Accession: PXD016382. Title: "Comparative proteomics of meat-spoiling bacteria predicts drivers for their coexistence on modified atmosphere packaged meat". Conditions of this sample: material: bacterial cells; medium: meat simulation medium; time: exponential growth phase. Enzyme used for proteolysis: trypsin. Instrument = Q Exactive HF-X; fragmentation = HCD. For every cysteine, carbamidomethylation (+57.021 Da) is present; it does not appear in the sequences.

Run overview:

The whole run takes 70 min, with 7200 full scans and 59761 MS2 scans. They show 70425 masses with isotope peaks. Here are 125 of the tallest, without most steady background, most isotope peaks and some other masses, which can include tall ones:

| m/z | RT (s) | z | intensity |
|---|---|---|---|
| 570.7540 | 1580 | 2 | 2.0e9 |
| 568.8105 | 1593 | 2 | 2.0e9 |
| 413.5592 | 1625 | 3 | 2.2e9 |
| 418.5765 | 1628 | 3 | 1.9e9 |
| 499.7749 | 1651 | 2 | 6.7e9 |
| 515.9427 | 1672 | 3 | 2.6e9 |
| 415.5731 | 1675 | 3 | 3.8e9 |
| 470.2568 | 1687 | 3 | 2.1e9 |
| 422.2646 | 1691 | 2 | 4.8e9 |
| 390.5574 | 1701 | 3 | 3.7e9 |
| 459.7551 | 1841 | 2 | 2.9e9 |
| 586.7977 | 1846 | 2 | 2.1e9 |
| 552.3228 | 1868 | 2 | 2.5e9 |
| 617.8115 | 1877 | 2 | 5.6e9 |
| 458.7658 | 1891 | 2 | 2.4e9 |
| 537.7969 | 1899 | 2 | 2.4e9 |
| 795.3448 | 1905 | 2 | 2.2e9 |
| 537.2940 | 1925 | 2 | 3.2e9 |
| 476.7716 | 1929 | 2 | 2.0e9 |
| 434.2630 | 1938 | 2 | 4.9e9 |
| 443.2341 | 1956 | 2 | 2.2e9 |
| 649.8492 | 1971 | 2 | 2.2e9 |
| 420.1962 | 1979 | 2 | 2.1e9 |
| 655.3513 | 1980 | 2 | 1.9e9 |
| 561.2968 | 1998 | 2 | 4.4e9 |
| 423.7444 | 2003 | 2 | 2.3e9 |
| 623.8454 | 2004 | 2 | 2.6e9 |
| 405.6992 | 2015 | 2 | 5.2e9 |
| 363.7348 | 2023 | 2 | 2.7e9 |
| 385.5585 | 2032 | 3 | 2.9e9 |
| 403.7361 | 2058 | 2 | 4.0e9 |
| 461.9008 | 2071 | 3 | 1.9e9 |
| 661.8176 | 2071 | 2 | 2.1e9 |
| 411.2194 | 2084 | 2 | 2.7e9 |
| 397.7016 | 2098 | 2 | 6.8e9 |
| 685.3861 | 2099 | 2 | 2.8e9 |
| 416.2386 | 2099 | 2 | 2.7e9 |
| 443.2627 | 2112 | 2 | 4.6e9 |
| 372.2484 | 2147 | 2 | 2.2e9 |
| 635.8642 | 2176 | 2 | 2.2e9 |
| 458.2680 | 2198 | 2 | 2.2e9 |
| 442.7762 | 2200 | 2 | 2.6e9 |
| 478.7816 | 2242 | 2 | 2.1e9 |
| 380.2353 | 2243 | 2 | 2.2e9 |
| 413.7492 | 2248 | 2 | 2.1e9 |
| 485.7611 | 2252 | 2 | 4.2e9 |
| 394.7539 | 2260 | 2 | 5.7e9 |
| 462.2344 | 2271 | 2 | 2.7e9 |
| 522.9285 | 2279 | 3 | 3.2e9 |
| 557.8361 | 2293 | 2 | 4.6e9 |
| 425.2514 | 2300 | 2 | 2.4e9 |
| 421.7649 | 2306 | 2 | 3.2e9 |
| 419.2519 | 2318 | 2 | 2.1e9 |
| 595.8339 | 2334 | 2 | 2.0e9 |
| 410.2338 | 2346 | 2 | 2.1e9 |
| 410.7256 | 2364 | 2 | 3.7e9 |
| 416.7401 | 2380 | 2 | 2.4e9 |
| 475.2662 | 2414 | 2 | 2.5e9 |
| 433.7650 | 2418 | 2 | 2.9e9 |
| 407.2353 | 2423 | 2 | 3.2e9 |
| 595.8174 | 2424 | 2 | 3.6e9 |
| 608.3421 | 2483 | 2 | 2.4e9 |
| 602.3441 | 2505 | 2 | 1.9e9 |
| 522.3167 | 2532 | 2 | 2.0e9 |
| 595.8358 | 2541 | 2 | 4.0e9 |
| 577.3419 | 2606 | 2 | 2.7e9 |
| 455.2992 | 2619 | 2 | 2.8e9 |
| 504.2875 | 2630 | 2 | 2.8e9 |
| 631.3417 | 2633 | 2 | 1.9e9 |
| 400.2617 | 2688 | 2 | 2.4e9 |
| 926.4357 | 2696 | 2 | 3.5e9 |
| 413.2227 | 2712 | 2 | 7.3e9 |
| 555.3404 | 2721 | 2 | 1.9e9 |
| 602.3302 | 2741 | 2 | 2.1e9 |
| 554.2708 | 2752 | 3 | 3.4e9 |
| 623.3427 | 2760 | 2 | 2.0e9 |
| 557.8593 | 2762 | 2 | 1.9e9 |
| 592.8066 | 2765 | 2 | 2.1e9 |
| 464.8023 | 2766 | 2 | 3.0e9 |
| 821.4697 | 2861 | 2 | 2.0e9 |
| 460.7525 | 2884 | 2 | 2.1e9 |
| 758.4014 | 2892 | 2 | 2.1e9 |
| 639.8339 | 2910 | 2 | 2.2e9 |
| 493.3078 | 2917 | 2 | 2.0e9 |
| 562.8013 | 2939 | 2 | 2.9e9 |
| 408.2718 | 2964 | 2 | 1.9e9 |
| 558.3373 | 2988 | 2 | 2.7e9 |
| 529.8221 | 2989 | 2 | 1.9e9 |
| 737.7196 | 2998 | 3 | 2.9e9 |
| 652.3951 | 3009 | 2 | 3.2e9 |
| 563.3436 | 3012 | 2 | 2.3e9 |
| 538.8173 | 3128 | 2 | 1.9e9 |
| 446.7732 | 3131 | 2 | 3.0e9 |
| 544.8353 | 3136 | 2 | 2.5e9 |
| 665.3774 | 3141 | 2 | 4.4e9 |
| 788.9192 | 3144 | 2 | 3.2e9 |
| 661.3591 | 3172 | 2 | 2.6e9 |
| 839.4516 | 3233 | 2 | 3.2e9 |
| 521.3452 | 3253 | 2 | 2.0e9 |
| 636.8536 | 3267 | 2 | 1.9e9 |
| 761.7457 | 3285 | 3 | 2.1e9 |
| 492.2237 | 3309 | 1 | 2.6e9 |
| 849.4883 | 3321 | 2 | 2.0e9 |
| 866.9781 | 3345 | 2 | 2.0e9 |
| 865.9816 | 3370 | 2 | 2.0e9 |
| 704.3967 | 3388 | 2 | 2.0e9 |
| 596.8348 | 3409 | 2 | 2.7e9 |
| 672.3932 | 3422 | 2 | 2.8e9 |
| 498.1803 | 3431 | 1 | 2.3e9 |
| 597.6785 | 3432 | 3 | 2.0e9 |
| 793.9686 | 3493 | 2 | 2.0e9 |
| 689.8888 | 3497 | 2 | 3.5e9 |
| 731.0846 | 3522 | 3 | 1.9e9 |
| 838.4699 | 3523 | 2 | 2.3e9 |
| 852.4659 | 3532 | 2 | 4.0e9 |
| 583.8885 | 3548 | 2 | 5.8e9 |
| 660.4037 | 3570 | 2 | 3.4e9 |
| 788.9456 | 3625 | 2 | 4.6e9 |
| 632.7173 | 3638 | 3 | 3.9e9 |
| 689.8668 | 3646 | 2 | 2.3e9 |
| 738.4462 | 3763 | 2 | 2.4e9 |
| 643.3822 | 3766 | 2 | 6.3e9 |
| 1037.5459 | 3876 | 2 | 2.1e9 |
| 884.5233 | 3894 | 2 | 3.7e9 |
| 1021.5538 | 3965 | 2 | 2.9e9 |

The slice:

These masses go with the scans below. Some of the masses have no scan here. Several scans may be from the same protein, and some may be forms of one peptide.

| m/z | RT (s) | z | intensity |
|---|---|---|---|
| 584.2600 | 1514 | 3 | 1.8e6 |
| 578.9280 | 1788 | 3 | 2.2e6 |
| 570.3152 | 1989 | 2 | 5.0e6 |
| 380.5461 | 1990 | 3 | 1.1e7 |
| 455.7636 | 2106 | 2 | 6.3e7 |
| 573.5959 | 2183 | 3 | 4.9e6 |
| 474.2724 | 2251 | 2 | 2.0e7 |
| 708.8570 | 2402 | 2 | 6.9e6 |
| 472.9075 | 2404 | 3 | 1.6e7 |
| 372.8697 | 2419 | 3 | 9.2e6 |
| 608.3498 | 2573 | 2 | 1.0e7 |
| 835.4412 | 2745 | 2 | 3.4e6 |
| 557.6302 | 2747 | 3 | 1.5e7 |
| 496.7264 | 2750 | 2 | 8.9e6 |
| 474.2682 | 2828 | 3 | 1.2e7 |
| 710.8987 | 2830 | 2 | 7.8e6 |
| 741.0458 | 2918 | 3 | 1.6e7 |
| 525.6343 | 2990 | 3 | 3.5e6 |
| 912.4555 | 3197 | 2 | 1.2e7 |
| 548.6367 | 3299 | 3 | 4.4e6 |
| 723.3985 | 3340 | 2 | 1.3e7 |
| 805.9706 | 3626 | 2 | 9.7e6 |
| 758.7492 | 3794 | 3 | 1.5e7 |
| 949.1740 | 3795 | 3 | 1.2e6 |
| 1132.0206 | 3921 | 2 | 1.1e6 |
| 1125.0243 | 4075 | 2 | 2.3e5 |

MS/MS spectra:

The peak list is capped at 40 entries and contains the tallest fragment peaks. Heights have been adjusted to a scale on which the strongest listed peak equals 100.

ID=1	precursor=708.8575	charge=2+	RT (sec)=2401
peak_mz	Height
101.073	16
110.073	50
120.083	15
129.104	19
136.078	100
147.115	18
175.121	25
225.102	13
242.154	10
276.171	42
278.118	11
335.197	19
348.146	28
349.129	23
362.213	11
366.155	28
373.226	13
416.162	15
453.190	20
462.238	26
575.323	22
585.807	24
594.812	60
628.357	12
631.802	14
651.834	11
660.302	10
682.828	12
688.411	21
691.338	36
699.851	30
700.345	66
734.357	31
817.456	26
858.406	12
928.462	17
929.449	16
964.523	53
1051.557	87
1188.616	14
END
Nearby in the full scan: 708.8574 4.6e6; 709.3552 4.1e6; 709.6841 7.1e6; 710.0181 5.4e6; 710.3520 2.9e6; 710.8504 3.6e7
First choice: NNHSFEIIGETR [0.99]
Assignments: imm H 110.073; imm F 120.083; y1 175.121; HS internal 225.102; y2 276.171; b3-H2O 348.146; b3-NH3 349.129; b3 366.155; b4 453.190; y4 462.238; y5 575.323; y10-H2O++ 585.807; y10++ 594.812; y11++ 651.834; y6 688.411; parent-H2O++ 699.851; parent-NH3++ 700.345; y7 817.456; y8 964.523; y9 1051.557; y10 1188.616

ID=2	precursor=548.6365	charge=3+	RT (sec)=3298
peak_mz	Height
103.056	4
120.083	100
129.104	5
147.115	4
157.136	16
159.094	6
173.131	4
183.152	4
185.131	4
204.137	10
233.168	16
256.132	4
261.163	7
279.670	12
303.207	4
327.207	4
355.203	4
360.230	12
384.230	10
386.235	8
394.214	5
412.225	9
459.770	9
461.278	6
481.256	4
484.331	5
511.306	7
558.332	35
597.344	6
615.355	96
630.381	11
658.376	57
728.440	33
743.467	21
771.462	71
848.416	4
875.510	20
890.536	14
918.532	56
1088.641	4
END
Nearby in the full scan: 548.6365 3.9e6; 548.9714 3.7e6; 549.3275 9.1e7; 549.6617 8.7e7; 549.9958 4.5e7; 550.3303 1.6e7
First choice: AIQAWLLSHYQWK [0.90]
Assignments: y1-H2O 129.104; y1 147.115; a2 157.136; imm W 159.094; b2 185.131; b4 384.230; y7++ 481.256; y6 848.416
Probably co-isolated: RPIGSFIFLGPTGVGK (3+, m/z 549.33): y2 204.137; y3 303.207; y4 360.230; y5 461.278; b5 511.306; y6 558.332; y7 615.355; b6 658.376; y8 728.440; b7 771.462; y9 875.510; b8 918.532; b10 1088.641

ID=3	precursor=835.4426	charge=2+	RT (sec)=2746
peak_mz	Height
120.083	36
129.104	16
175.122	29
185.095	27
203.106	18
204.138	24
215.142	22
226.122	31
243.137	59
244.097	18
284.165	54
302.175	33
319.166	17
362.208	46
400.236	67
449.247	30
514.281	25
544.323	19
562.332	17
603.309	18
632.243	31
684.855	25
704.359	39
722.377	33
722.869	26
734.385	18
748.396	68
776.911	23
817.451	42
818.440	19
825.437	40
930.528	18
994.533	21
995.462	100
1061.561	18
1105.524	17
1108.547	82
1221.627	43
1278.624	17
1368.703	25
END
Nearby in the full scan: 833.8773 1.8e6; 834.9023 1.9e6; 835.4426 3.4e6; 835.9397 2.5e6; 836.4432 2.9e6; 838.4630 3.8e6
First choice: TTVFLLCSPHNPAGR [0.99]
Assignments: imm F 120.083; y1 175.122; b2-H2O 185.095; b2 203.106; PAG internal 226.122; b3-H2O 284.165; b3 302.175; y4 400.236; b4 449.247; y5 514.281; b5-H2O 544.323; b5 562.332; y12++ 684.855; y13++ 734.385; y7 748.396; y9 995.462; y10 1108.547; y11 1221.627; y12 1368.703
Probably co-isolated: GGEFGCMIITHYQR (2+, m/z 834.90): b3 244.097; y4 603.309; y5 704.359; y7 930.528; y10 1278.624

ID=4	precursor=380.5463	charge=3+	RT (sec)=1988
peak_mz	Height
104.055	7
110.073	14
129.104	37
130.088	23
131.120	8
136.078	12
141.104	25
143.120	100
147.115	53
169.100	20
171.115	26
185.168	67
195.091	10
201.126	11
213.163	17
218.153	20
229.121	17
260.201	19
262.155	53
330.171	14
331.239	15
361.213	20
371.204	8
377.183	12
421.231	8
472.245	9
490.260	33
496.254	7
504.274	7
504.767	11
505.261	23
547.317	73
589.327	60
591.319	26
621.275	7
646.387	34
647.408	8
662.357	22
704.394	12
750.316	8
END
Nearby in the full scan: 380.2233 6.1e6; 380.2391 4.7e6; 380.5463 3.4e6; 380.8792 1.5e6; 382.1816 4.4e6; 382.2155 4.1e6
First choice: LQGHSLDELK [0.99]
Assignments: imm H 110.073; y1-H2O 129.104; y1-NH3 130.088; y1 147.115; y2 260.201; y7++ 421.231; y4 504.274; y9-H2O++ 504.767; b5-H2O 505.261; y6 704.394

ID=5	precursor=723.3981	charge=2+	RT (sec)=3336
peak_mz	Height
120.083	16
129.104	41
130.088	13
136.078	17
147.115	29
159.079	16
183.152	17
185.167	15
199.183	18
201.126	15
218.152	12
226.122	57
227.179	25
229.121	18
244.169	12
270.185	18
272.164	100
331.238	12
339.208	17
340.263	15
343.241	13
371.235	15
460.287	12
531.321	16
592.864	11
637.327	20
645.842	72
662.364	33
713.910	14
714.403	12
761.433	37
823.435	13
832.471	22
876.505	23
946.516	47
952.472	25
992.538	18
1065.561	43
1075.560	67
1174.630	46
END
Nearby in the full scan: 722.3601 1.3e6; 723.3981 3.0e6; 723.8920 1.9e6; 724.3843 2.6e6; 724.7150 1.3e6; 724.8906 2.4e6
First choice: TGIVENAVMAELAK [0.99]
Assignments: y1-H2O 129.104; y1-NH3 130.088; y1 147.115; b2 159.079; y2-NH3 201.126; y2 218.152; VE internal 229.121; a3 244.169; GIV internal 270.185; b3 272.164; y3 331.238; a4 343.241; b4 371.235; y4 460.287; y5 531.321; y6 662.364; y7 761.433; y8 832.471; y9 946.516; y10 1075.560; y11 1174.630
Probably co-isolated: GVPQIEVSFDIDK (2+, m/z 723.89): y5 637.327; y7 823.435; y8 952.472; y9 1065.561

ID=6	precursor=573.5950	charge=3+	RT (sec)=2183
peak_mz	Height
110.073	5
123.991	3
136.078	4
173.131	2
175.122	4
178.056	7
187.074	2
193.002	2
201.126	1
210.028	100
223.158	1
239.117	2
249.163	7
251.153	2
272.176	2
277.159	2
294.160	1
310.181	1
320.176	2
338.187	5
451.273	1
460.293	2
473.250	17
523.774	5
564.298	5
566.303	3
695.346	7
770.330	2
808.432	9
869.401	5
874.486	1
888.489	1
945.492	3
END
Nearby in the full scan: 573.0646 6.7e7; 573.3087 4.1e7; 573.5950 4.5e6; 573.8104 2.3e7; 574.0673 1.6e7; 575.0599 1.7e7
First choice: EAGEEMEVSQMHVSR [0.60]
Assignments: imm H 110.073; y1 175.122

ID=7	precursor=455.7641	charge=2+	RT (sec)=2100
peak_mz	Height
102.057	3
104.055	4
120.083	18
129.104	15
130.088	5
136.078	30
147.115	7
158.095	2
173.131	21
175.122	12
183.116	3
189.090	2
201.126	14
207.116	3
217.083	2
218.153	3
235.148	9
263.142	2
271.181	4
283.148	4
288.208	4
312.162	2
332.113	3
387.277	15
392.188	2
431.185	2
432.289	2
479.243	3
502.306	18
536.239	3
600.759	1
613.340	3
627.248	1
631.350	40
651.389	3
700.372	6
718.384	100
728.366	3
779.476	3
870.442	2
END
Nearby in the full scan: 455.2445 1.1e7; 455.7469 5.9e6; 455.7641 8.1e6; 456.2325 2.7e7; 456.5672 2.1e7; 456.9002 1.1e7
First choice: KVFEM[Oxidation]IK [0.45]
Assignments: imm M 104.055; imm F 120.083; y1-NH3 130.088; y1 147.115

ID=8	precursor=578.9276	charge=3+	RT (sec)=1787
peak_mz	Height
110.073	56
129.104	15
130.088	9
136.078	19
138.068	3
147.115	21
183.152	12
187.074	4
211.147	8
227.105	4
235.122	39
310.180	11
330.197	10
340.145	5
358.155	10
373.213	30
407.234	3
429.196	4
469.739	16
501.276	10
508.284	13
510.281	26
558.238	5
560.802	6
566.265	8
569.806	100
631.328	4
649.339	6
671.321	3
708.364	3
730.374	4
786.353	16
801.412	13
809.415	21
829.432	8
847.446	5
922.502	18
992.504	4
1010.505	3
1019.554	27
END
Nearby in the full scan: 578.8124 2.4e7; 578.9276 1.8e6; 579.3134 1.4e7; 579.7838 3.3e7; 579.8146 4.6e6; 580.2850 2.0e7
First choice: EAGEEMEVSQM[Oxidation]HVSR [0.35]; else EAGEEM[Oxidation]EVSQMHVSR [0.20]
Localization is not certain.
Assignments (top candidate): imm H 110.073

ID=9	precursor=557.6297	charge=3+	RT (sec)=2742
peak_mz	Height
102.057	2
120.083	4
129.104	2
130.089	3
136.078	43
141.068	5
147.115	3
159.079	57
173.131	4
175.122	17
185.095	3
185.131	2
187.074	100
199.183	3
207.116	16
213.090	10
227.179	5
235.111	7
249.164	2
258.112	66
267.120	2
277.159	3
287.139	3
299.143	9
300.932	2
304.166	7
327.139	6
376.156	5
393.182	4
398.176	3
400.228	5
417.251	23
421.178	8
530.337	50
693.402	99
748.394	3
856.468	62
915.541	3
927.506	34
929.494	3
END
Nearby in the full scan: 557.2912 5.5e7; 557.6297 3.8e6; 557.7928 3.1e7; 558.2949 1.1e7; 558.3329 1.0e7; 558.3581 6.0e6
First choice: TTVFLLCSPHNPAGR at M+1 [0.25]
Assignments: imm F 120.083; y1 175.122; b2-H2O 185.095; y4 400.228; y7 748.394

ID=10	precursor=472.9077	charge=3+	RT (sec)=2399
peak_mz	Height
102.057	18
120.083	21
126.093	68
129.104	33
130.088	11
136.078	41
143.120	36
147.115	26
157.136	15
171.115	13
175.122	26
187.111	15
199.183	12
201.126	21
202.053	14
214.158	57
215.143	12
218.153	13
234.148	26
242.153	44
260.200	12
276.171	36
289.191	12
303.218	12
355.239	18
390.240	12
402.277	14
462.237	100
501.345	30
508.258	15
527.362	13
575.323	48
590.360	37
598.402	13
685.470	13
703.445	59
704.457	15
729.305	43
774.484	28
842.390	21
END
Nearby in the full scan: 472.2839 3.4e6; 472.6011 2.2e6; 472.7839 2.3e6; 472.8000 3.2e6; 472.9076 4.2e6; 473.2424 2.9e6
The same neutral mass as scan 1, in a different charge state and at about the same time. The peaks in common include that scan's y1, y2, y4 and y5.
First choice: NNHSFEIIGETR [0.90]
Assignments: imm E 102.057; imm F 120.083; y1 175.122; y2 276.171; y4 462.237; y5 575.323; b6 729.305; b7 842.390
Probably co-isolated: EEAIVLAAK (2+, m/z 472.29): y1 147.115; y2 218.153; y3 289.191; y4 402.277; y5 501.345; y7 685.470

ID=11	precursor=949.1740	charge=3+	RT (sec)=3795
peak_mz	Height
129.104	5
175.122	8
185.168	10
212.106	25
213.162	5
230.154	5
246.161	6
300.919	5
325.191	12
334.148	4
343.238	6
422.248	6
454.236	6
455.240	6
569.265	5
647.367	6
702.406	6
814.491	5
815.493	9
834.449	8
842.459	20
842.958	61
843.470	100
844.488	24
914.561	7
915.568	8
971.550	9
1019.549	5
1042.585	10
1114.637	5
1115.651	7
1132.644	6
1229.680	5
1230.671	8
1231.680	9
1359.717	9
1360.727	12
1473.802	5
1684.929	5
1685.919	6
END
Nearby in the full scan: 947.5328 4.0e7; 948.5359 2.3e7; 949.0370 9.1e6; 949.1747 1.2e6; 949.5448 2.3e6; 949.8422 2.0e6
First choice: TKIPDVTTYILNADEEAQPVMEVLR [0.90]
Assignments: y1 175.122; b2 230.154; QPV internal 325.191; b3 343.238; y7++ 422.248; y5 647.367; y8 971.550; b9 1019.549; y9 1042.585; b10-H2O 1114.637; b10 1132.644

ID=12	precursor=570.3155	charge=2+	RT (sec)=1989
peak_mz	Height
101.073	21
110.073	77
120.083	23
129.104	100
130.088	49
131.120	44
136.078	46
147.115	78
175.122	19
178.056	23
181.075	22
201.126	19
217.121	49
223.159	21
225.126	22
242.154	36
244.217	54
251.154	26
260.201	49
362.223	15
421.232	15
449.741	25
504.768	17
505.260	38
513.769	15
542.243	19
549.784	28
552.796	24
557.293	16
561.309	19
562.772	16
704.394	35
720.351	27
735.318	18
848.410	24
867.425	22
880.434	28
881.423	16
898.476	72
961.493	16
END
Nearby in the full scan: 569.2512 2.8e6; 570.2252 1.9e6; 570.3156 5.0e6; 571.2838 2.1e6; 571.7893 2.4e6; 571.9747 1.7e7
The same neutral mass as scan 4, in a different charge state and at about the same time. Recurring here: scan 4's y1, y2, y6 and y7++.
First choice: LQGHSLDELK [0.99]
Assignments: imm Q 101.073; imm H 110.073; y1-H2O 129.104; y1-NH3 130.088; y1 147.115; SL internal 201.126; b2-NH3 225.126; b2 242.154; y2 260.201; y7++ 421.232; y8++ 449.741; y9-H2O++ 504.768; b5-H2O 505.260; y9++ 513.769; parent-H2O++ 561.309; y6 704.394; b8 880.434; y8 898.476

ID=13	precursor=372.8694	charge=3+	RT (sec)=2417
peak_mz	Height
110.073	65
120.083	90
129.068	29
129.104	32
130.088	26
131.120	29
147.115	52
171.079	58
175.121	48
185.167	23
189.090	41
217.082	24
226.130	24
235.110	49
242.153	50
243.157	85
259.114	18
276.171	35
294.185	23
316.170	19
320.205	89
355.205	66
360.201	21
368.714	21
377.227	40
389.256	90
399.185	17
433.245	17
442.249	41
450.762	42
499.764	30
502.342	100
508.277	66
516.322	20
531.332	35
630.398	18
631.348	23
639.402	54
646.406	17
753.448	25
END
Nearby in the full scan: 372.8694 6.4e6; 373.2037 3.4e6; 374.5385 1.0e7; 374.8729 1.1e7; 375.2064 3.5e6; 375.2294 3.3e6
First choice: TDFNHLITR [0.99]
Assignments: imm H 110.073; imm F 120.083; y1 175.121; a2 189.090; b2 217.082; y2 276.171; y5++ 320.205; y6-NH3++ 368.714; y6++ 377.227; y3 389.256; FNH internal 399.185; y7-NH3++ 442.249; y7++ 450.762; y8-NH3++ 499.764; y4 502.342; y8++ 508.277; y5 639.402; y6 753.448

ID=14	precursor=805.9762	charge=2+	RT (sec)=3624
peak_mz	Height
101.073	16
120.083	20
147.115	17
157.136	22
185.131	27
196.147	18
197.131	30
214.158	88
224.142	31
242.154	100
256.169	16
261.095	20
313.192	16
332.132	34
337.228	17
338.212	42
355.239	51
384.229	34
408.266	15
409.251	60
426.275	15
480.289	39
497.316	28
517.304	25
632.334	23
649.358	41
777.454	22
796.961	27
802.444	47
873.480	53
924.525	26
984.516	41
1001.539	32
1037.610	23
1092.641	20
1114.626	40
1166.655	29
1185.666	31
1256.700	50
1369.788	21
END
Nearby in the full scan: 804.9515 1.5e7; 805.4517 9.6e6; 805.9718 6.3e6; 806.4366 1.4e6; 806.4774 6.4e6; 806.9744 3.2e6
First choice: QLIAAIQAGIDELQK [0.90]
Assignments: a1 101.073; y1 147.115; IA-CO internal 157.136; IA internal 185.131; a2 214.158; b2-H2O 224.142; b2 242.154; IAA internal 256.169; AIQ internal 313.192; b3-H2O 337.228; b3-NH3 338.212; b3 355.239; AAIQ internal 384.229; b4-H2O 408.266; b4-NH3 409.251; b4 426.275; b5-NH3 480.289; b5 497.316; y4 517.304; y5 632.334; parent-H2O++ 796.961; y7 802.444; y8 873.480; y9-NH3 984.516; y9 1001.539; y10 1114.626; y11 1185.666; y12 1256.700; y13 1369.788
Probably co-isolated: EMAIELFKPFVMR (2+, m/z 805.94): b2 261.095; b3 332.132; y5 649.358; y6 777.454; y7 924.525; y8 1037.610; y9 1166.655

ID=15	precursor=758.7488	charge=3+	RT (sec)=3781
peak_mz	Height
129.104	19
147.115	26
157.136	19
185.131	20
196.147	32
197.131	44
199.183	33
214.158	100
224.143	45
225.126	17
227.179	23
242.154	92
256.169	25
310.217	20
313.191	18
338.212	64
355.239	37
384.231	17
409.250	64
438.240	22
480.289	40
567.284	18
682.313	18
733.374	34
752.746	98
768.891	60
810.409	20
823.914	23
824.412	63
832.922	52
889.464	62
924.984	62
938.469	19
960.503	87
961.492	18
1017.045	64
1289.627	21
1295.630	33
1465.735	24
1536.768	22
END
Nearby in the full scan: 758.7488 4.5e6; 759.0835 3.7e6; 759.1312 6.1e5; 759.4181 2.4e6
Relative to scan 14, this peptide measures about 663.29 Da heavier. Recurring here: scan 14's b2, b3 and y1. Moved by the same mass: scan 14's y5 to 1295.630 (y11 here), y7 to 1465.735 (y13 here), y8 to 1536.768 (y14 here).
First choice: QLIAAIQAGIDELQKDESGFK [0.99]
Assignments: y1-H2O 129.104; y1 147.115; IA-CO internal 157.136; IA internal 185.131; LI-CO internal 199.183; a2 214.158; b2-H2O 224.143; b2-NH3 225.126; LI internal 227.179; b2 242.154; IAA internal 256.169; AIQ internal 313.191; b3-NH3 338.212; b3 355.239; AAIQ internal 384.231; b4-NH3 409.250; y4 438.240; b5-NH3 480.289; y5 567.284; y6 682.313; y13++ 733.374; parent-H2O+++ 752.746; y14++ 768.891; y7 810.409; y15-H2O++ 823.914; y15-NH3++ 824.412; y15++ 832.922; y16++ 889.464; y17++ 924.984; y8 938.469; y18++ 960.503; y19++ 1017.045; y11 1295.630; y13 1465.735; y14 1536.768

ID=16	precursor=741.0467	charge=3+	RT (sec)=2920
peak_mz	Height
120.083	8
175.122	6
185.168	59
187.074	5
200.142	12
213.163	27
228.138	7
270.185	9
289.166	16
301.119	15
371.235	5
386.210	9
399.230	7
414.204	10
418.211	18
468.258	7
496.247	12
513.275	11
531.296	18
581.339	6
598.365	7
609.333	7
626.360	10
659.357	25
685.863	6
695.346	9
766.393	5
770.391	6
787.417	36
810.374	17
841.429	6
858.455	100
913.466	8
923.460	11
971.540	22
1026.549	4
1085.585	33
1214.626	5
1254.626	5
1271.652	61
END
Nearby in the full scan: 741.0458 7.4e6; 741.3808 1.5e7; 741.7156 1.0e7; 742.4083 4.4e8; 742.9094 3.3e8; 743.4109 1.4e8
First choice: NLSNHTVFLSNALDYQQEK [0.90]
Assignments: imm F 120.083; a2 200.142; b2 228.138; y3-H2O 386.210; y5 695.346; b7 766.393; y6 810.374; b8 913.466; y7 923.460; b9 1026.549

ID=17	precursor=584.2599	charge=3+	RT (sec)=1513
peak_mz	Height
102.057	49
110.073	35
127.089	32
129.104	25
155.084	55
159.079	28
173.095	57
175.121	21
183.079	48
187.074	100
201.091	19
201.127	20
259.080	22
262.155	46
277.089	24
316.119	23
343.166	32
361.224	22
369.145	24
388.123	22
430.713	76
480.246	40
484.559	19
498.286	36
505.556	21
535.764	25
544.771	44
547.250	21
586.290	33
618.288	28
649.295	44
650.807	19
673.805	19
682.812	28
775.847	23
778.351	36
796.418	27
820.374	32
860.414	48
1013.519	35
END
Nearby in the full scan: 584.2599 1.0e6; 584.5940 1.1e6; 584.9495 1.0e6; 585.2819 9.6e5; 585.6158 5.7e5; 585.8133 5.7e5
First choice: EAGEEM[Oxidation]EVSQM[Oxidation]HVSR [0.99]
Assignments: a1 102.057; imm H 110.073; GE-CO internal 159.079; a2 173.095; y1 175.121; b2-H2O 183.079; GE internal 187.074; b2 201.091; EM[Oxidation]-H2O internal 259.080; y2 262.155; EM[Oxidation] internal 277.089; GEE internal 316.119; y3 361.224; b4-H2O 369.145; y7++ 430.713; y8++ 480.246; y4 498.286; y9-H2O++ 535.764; y9++ 544.771; y10-CH4SO++ 586.290; y10++ 618.288; y11-CH4SO++ 650.807; y11-H2O++ 673.805; y11++ 682.812; y13++ 775.847; y7-CH4SO 796.418; y7 860.414

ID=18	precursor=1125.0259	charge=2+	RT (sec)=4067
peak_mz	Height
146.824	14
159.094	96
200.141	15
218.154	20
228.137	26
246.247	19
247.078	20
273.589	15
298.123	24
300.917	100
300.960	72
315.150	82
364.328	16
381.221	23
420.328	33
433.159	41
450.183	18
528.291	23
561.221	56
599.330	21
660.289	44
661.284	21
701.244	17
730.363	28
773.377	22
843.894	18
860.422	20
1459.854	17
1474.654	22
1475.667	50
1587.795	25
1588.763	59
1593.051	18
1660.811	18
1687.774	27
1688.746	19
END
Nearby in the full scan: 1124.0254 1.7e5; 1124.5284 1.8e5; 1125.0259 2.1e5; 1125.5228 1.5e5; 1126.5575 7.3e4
First choice: DMWQVLTDDGN[Deamidated]IEMAFYAK at M+1 [0.75]; else DMWQVLTDDGNIEMAFYAK at M+2 [0.10]
The 1 Da shift has two readings: isotope or deamidation.
Assignments (top candidate): imm W 159.094; y2-H2O 200.141; y2 218.154; b2 247.078; y3 381.221; b3 433.159; y4 528.291; b4 561.221; y5 599.330; b5 660.289; y6 730.363; b6 773.377; y13 1475.667; y14 1588.763

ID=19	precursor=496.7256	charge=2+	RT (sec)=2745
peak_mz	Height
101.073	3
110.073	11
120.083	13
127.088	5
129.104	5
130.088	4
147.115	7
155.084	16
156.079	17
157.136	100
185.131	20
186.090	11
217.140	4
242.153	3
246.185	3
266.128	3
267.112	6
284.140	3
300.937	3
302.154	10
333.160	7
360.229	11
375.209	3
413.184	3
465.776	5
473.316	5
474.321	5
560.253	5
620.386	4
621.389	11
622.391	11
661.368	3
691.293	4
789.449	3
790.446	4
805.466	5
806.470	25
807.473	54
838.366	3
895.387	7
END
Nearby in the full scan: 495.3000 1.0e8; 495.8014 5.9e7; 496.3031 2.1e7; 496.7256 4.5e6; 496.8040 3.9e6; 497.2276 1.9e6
First choice: PGFMFEQH [0.99]
Assignments: imm Q 101.073; imm H 110.073; imm F 120.083; a2 127.088; b2 155.084; y1 156.079; y2-H2O 266.128; y2-NH3 267.112; y2 284.140; b3 302.154; y3 413.184; y4 560.253; y5 691.293; y6 838.366; y7 895.387

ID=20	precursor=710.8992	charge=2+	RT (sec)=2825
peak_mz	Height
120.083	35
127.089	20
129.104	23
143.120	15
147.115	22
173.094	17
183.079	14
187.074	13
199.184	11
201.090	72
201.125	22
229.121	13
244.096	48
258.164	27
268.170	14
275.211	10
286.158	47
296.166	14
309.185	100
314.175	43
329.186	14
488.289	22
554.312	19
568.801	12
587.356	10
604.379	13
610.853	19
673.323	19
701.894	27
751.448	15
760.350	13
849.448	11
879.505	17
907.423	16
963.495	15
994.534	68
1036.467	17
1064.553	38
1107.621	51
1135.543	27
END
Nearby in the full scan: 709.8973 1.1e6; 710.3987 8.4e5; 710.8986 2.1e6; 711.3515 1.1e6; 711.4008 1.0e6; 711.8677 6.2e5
First choice: EAIIDQFSELKK [0.99]
Assignments: imm F 120.083; y1-H2O 129.104; y1 147.115; a2 173.094; b2-H2O 183.079; b2 201.090; ID-CO internal 201.125; ID internal 229.121; DQ internal 244.096; y2 275.211; b3-H2O 296.166; b3 314.175; y9++ 554.312; y5 604.379; y10++ 610.853; parent-H2O++ 701.894; y6 751.448; y7 879.505; y8 994.534; y9 1107.621

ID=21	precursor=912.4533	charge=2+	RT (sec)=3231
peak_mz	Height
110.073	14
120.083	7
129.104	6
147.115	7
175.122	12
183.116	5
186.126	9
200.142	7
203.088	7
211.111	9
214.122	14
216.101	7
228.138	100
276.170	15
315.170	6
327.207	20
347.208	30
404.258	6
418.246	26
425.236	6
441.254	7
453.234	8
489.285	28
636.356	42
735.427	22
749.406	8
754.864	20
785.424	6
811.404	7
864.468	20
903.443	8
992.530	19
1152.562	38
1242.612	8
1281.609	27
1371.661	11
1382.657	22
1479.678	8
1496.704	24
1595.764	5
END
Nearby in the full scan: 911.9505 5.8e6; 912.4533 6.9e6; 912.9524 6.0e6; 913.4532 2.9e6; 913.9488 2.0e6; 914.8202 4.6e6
First choice: AMLHEDNLDFSFSGLK [0.90]
Assignments: imm H 110.073; imm F 120.083; y1-H2O 129.104; y1 147.115; b2 203.088; y4 404.258; a4 425.236; b4 453.234; y13++ 754.864; y7 785.424; y14++ 811.404; parent-H2O++ 903.443; y11 1242.612; y12 1371.661
Probably co-isolated: INVNTECQEVFAAATR (2+, m/z 911.95): y1 175.122; b2 228.138; y2 276.170; b3 327.207; y3 347.208; y4 418.246; b4 441.254; y5 489.285; y6 636.356; y7 735.427; y8 864.468; y9 992.530; y10 1152.562; y11 1281.609; y12 1382.657; y13 1496.704; y14 1595.764

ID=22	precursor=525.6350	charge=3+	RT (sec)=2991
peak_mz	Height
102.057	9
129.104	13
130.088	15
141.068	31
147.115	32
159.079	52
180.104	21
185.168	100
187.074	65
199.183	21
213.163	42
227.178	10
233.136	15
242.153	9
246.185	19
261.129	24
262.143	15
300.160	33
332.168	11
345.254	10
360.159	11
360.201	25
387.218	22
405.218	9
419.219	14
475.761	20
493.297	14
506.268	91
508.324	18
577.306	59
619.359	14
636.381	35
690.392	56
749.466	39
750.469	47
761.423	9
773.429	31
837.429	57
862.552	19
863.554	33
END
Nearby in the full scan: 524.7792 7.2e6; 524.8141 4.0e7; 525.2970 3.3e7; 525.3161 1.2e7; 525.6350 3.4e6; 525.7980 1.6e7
First choice: unassigned

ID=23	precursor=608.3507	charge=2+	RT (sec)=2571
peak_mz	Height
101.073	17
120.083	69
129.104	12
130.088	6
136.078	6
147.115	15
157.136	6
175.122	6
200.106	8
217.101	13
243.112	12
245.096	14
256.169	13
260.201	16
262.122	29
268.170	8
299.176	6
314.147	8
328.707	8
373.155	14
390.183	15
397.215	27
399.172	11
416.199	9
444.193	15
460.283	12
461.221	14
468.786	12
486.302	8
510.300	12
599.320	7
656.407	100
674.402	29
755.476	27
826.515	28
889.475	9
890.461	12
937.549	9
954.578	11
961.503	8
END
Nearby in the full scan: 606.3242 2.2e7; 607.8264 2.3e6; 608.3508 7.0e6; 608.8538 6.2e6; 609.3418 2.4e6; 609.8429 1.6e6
First choice: FNQAVPVAEIK [0.99]
Assignments: imm Q 101.073; imm F 120.083; y1-H2O 129.104; y1-NH3 130.088; y1 147.115; QA internal 200.106; NQ internal 243.112; b2-NH3 245.096; y2 260.201; b2 262.122; AVP internal 268.170; QAV internal 299.176; y6++ 328.707; b3-NH3 373.155; b3 390.183; PVAE internal 397.215; b4-NH3 444.193; y4 460.283; b4 461.221; y9-H2O++ 468.786; PVAEI internal 510.300; y6 656.407; y7 755.476; y8 826.515; y9-NH3 937.549; y9 954.578

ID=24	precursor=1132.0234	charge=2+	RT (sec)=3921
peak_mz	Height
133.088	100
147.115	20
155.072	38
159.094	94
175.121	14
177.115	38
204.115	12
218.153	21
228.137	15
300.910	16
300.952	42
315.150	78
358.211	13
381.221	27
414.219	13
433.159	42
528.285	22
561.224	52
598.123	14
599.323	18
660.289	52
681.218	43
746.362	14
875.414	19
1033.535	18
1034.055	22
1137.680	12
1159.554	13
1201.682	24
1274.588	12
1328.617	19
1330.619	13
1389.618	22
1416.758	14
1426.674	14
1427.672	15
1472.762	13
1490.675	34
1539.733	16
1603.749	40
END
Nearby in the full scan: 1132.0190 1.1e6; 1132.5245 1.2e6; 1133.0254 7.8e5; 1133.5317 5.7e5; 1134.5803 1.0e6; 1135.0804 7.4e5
First choice: DMWQVLTDDGNIEM[Oxidation]AFYAK [0.99]
Assignments: y1 147.115; imm W 159.094; y2 218.153; QV internal 228.137; WQ internal 315.150; y3 381.221; WQV internal 414.219; b3 433.159; y4 528.285; b4 561.224; y5 599.323; b5 660.289; y6 746.362; y7 875.414; y10 1159.554; y11 1274.588; y12 1389.618; y13-CH4SO 1426.674; y13-CH4SO 13C 1427.672; y13 1490.675; y14 1603.749

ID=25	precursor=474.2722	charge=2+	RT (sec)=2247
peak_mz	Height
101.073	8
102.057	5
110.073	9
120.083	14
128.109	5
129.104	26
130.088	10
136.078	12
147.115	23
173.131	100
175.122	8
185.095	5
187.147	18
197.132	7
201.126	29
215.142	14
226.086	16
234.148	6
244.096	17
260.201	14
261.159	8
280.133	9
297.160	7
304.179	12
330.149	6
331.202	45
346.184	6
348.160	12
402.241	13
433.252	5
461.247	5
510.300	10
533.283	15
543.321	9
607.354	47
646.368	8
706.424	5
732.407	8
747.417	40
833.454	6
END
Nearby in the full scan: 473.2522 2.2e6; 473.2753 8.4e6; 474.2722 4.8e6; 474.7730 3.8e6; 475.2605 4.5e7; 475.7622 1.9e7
First choice: TVTLMAPSK [0.99]
Assignments: y1-H2O 129.104; y1-NH3 130.088; y1 147.115; a2 173.131; PS internal 185.095; TL-CO internal 187.147; TL-H2O internal 197.132; b2 201.126; TL internal 215.142; y2 234.148; y3 331.202; TLM internal 346.184; y4 402.241; y5 533.283; y6 646.368; y7 747.417

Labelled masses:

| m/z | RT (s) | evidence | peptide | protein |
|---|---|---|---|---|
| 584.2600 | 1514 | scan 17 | EAGEEM[Oxidation]EVSQM[Oxidation]HVSR | sigB |
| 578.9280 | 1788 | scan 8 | EAGEEMEVSQM[Oxidation]HVSR (only a guess) | sigB, if the peptide is right |
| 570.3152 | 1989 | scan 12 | LQGHSLDELK | Amino acid permease (A0A1D2KMQ0) |
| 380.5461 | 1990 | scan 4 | LQGHSLDELK | Amino acid permease (A0A1D2KMQ0) |
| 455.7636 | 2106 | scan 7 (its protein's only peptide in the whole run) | KVFEM[Oxidation]IK (only a guess) | uvrA, if the peptide is right (rests on one peptide) |
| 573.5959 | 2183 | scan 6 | EAGEEMEVSQMHVSR (uncertain) | sigB, if the peptide is right |
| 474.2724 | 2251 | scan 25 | TVTLMAPSK | cysteine-S-conjugate beta-lyase (A0A1D2L589) |
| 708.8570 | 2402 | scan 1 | NNHSFEIIGETR | tsaD |
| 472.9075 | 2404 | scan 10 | NNHSFEIIGETR | tsaD |
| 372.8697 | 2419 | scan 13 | TDFNHLITR | cysteine-S-conjugate beta-lyase (A0A1D2L589) |
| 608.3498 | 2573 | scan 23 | FNQAVPVAEIK | YdhG-like domain-containing protein (A0A1D2KM97) |
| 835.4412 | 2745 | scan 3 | TTVFLLCSPHNPAGR | cysteine-S-conjugate beta-lyase (A0A1D2L589) |
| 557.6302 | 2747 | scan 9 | TTVFLLCSPHNPAGR at M+1 (only a guess) | cysteine-S-conjugate beta-lyase (A0A1D2L589), if the peptide is right |
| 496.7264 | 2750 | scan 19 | PGFMFEQH | tsaD |
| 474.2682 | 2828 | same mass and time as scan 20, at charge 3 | EAIIDQFSELKK | Uncharacterized protein (A0A1D2LZ16) |
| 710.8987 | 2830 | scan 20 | EAIIDQFSELKK | Uncharacterized protein (A0A1D2LZ16) |
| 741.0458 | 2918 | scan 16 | NLSNHTVFLSNALDYQQEK | Uncharacterized protein (A0A1D2KWW3) |
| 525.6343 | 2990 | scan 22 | unassigned | - |
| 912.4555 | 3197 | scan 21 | AMLHEDNLDFSFSGLK | tsaD |
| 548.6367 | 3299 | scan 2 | AIQAWLLSHYQWK | cysteine-S-conjugate beta-lyase (A0A1D2L589) |
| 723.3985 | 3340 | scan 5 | TGIVENAVMAELAK | cysteine-S-conjugate beta-lyase (A0A1D2L589) |
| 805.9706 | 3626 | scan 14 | QLIAAIQAGIDELQK | Uncharacterized protein (A0A1D2LZ16) |
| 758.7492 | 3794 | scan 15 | QLIAAIQAGIDELQKDESGFK | Uncharacterized protein (A0A1D2LZ16) |
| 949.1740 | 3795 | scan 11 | TKIPDVTTYILNADEEAQPVMEVLR | YdhG-like domain-containing protein (A0A1D2KM97) |
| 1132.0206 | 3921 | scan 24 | DMWQVLTDDGNIEM[Oxidation]AFYAK | Uncharacterized protein (A0A1D2LZ16) |
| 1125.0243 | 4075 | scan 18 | DMWQVLTDDGN[Deamidated]IEMAFYAK at M+1 (uncertain) | Uncharacterized protein (A0A1D2LZ16) |

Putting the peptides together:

- Scans 1, 10, 19 and 21: 3 peptides of tRNA N6-adenosine threonylcarbamoyltransferase (tsaD, A0A1D2LWQ3). These scans cover residues 150-161, 202-217 and 333-340 of its 340 residues.
- Scans 2, 3, 5, 13 and 25: 5 peptides of cysteine-S-conjugate beta-lyase (CNY62_07520, A0A1D2L589). These scans cover residues 2-10, 70-82, 161-175, 223-231 and 327-340 of its 395 residues. Scan 9 may belong here too.
- Scans 11 and 23: 2 peptides of YdhG-like domain-containing protein (BTBSAS_50038, A0A1D2KM97). These scans cover residues 2-26 and 96-106 of its 126 residues.
- Scans 14, 15, 18, 20 and 24: 4 peptides of Uncharacterized protein (CNY62_04005, A0A1D2LZ16). These scans cover residues 8-19, 78-98 and 121-139 of its 156 residues.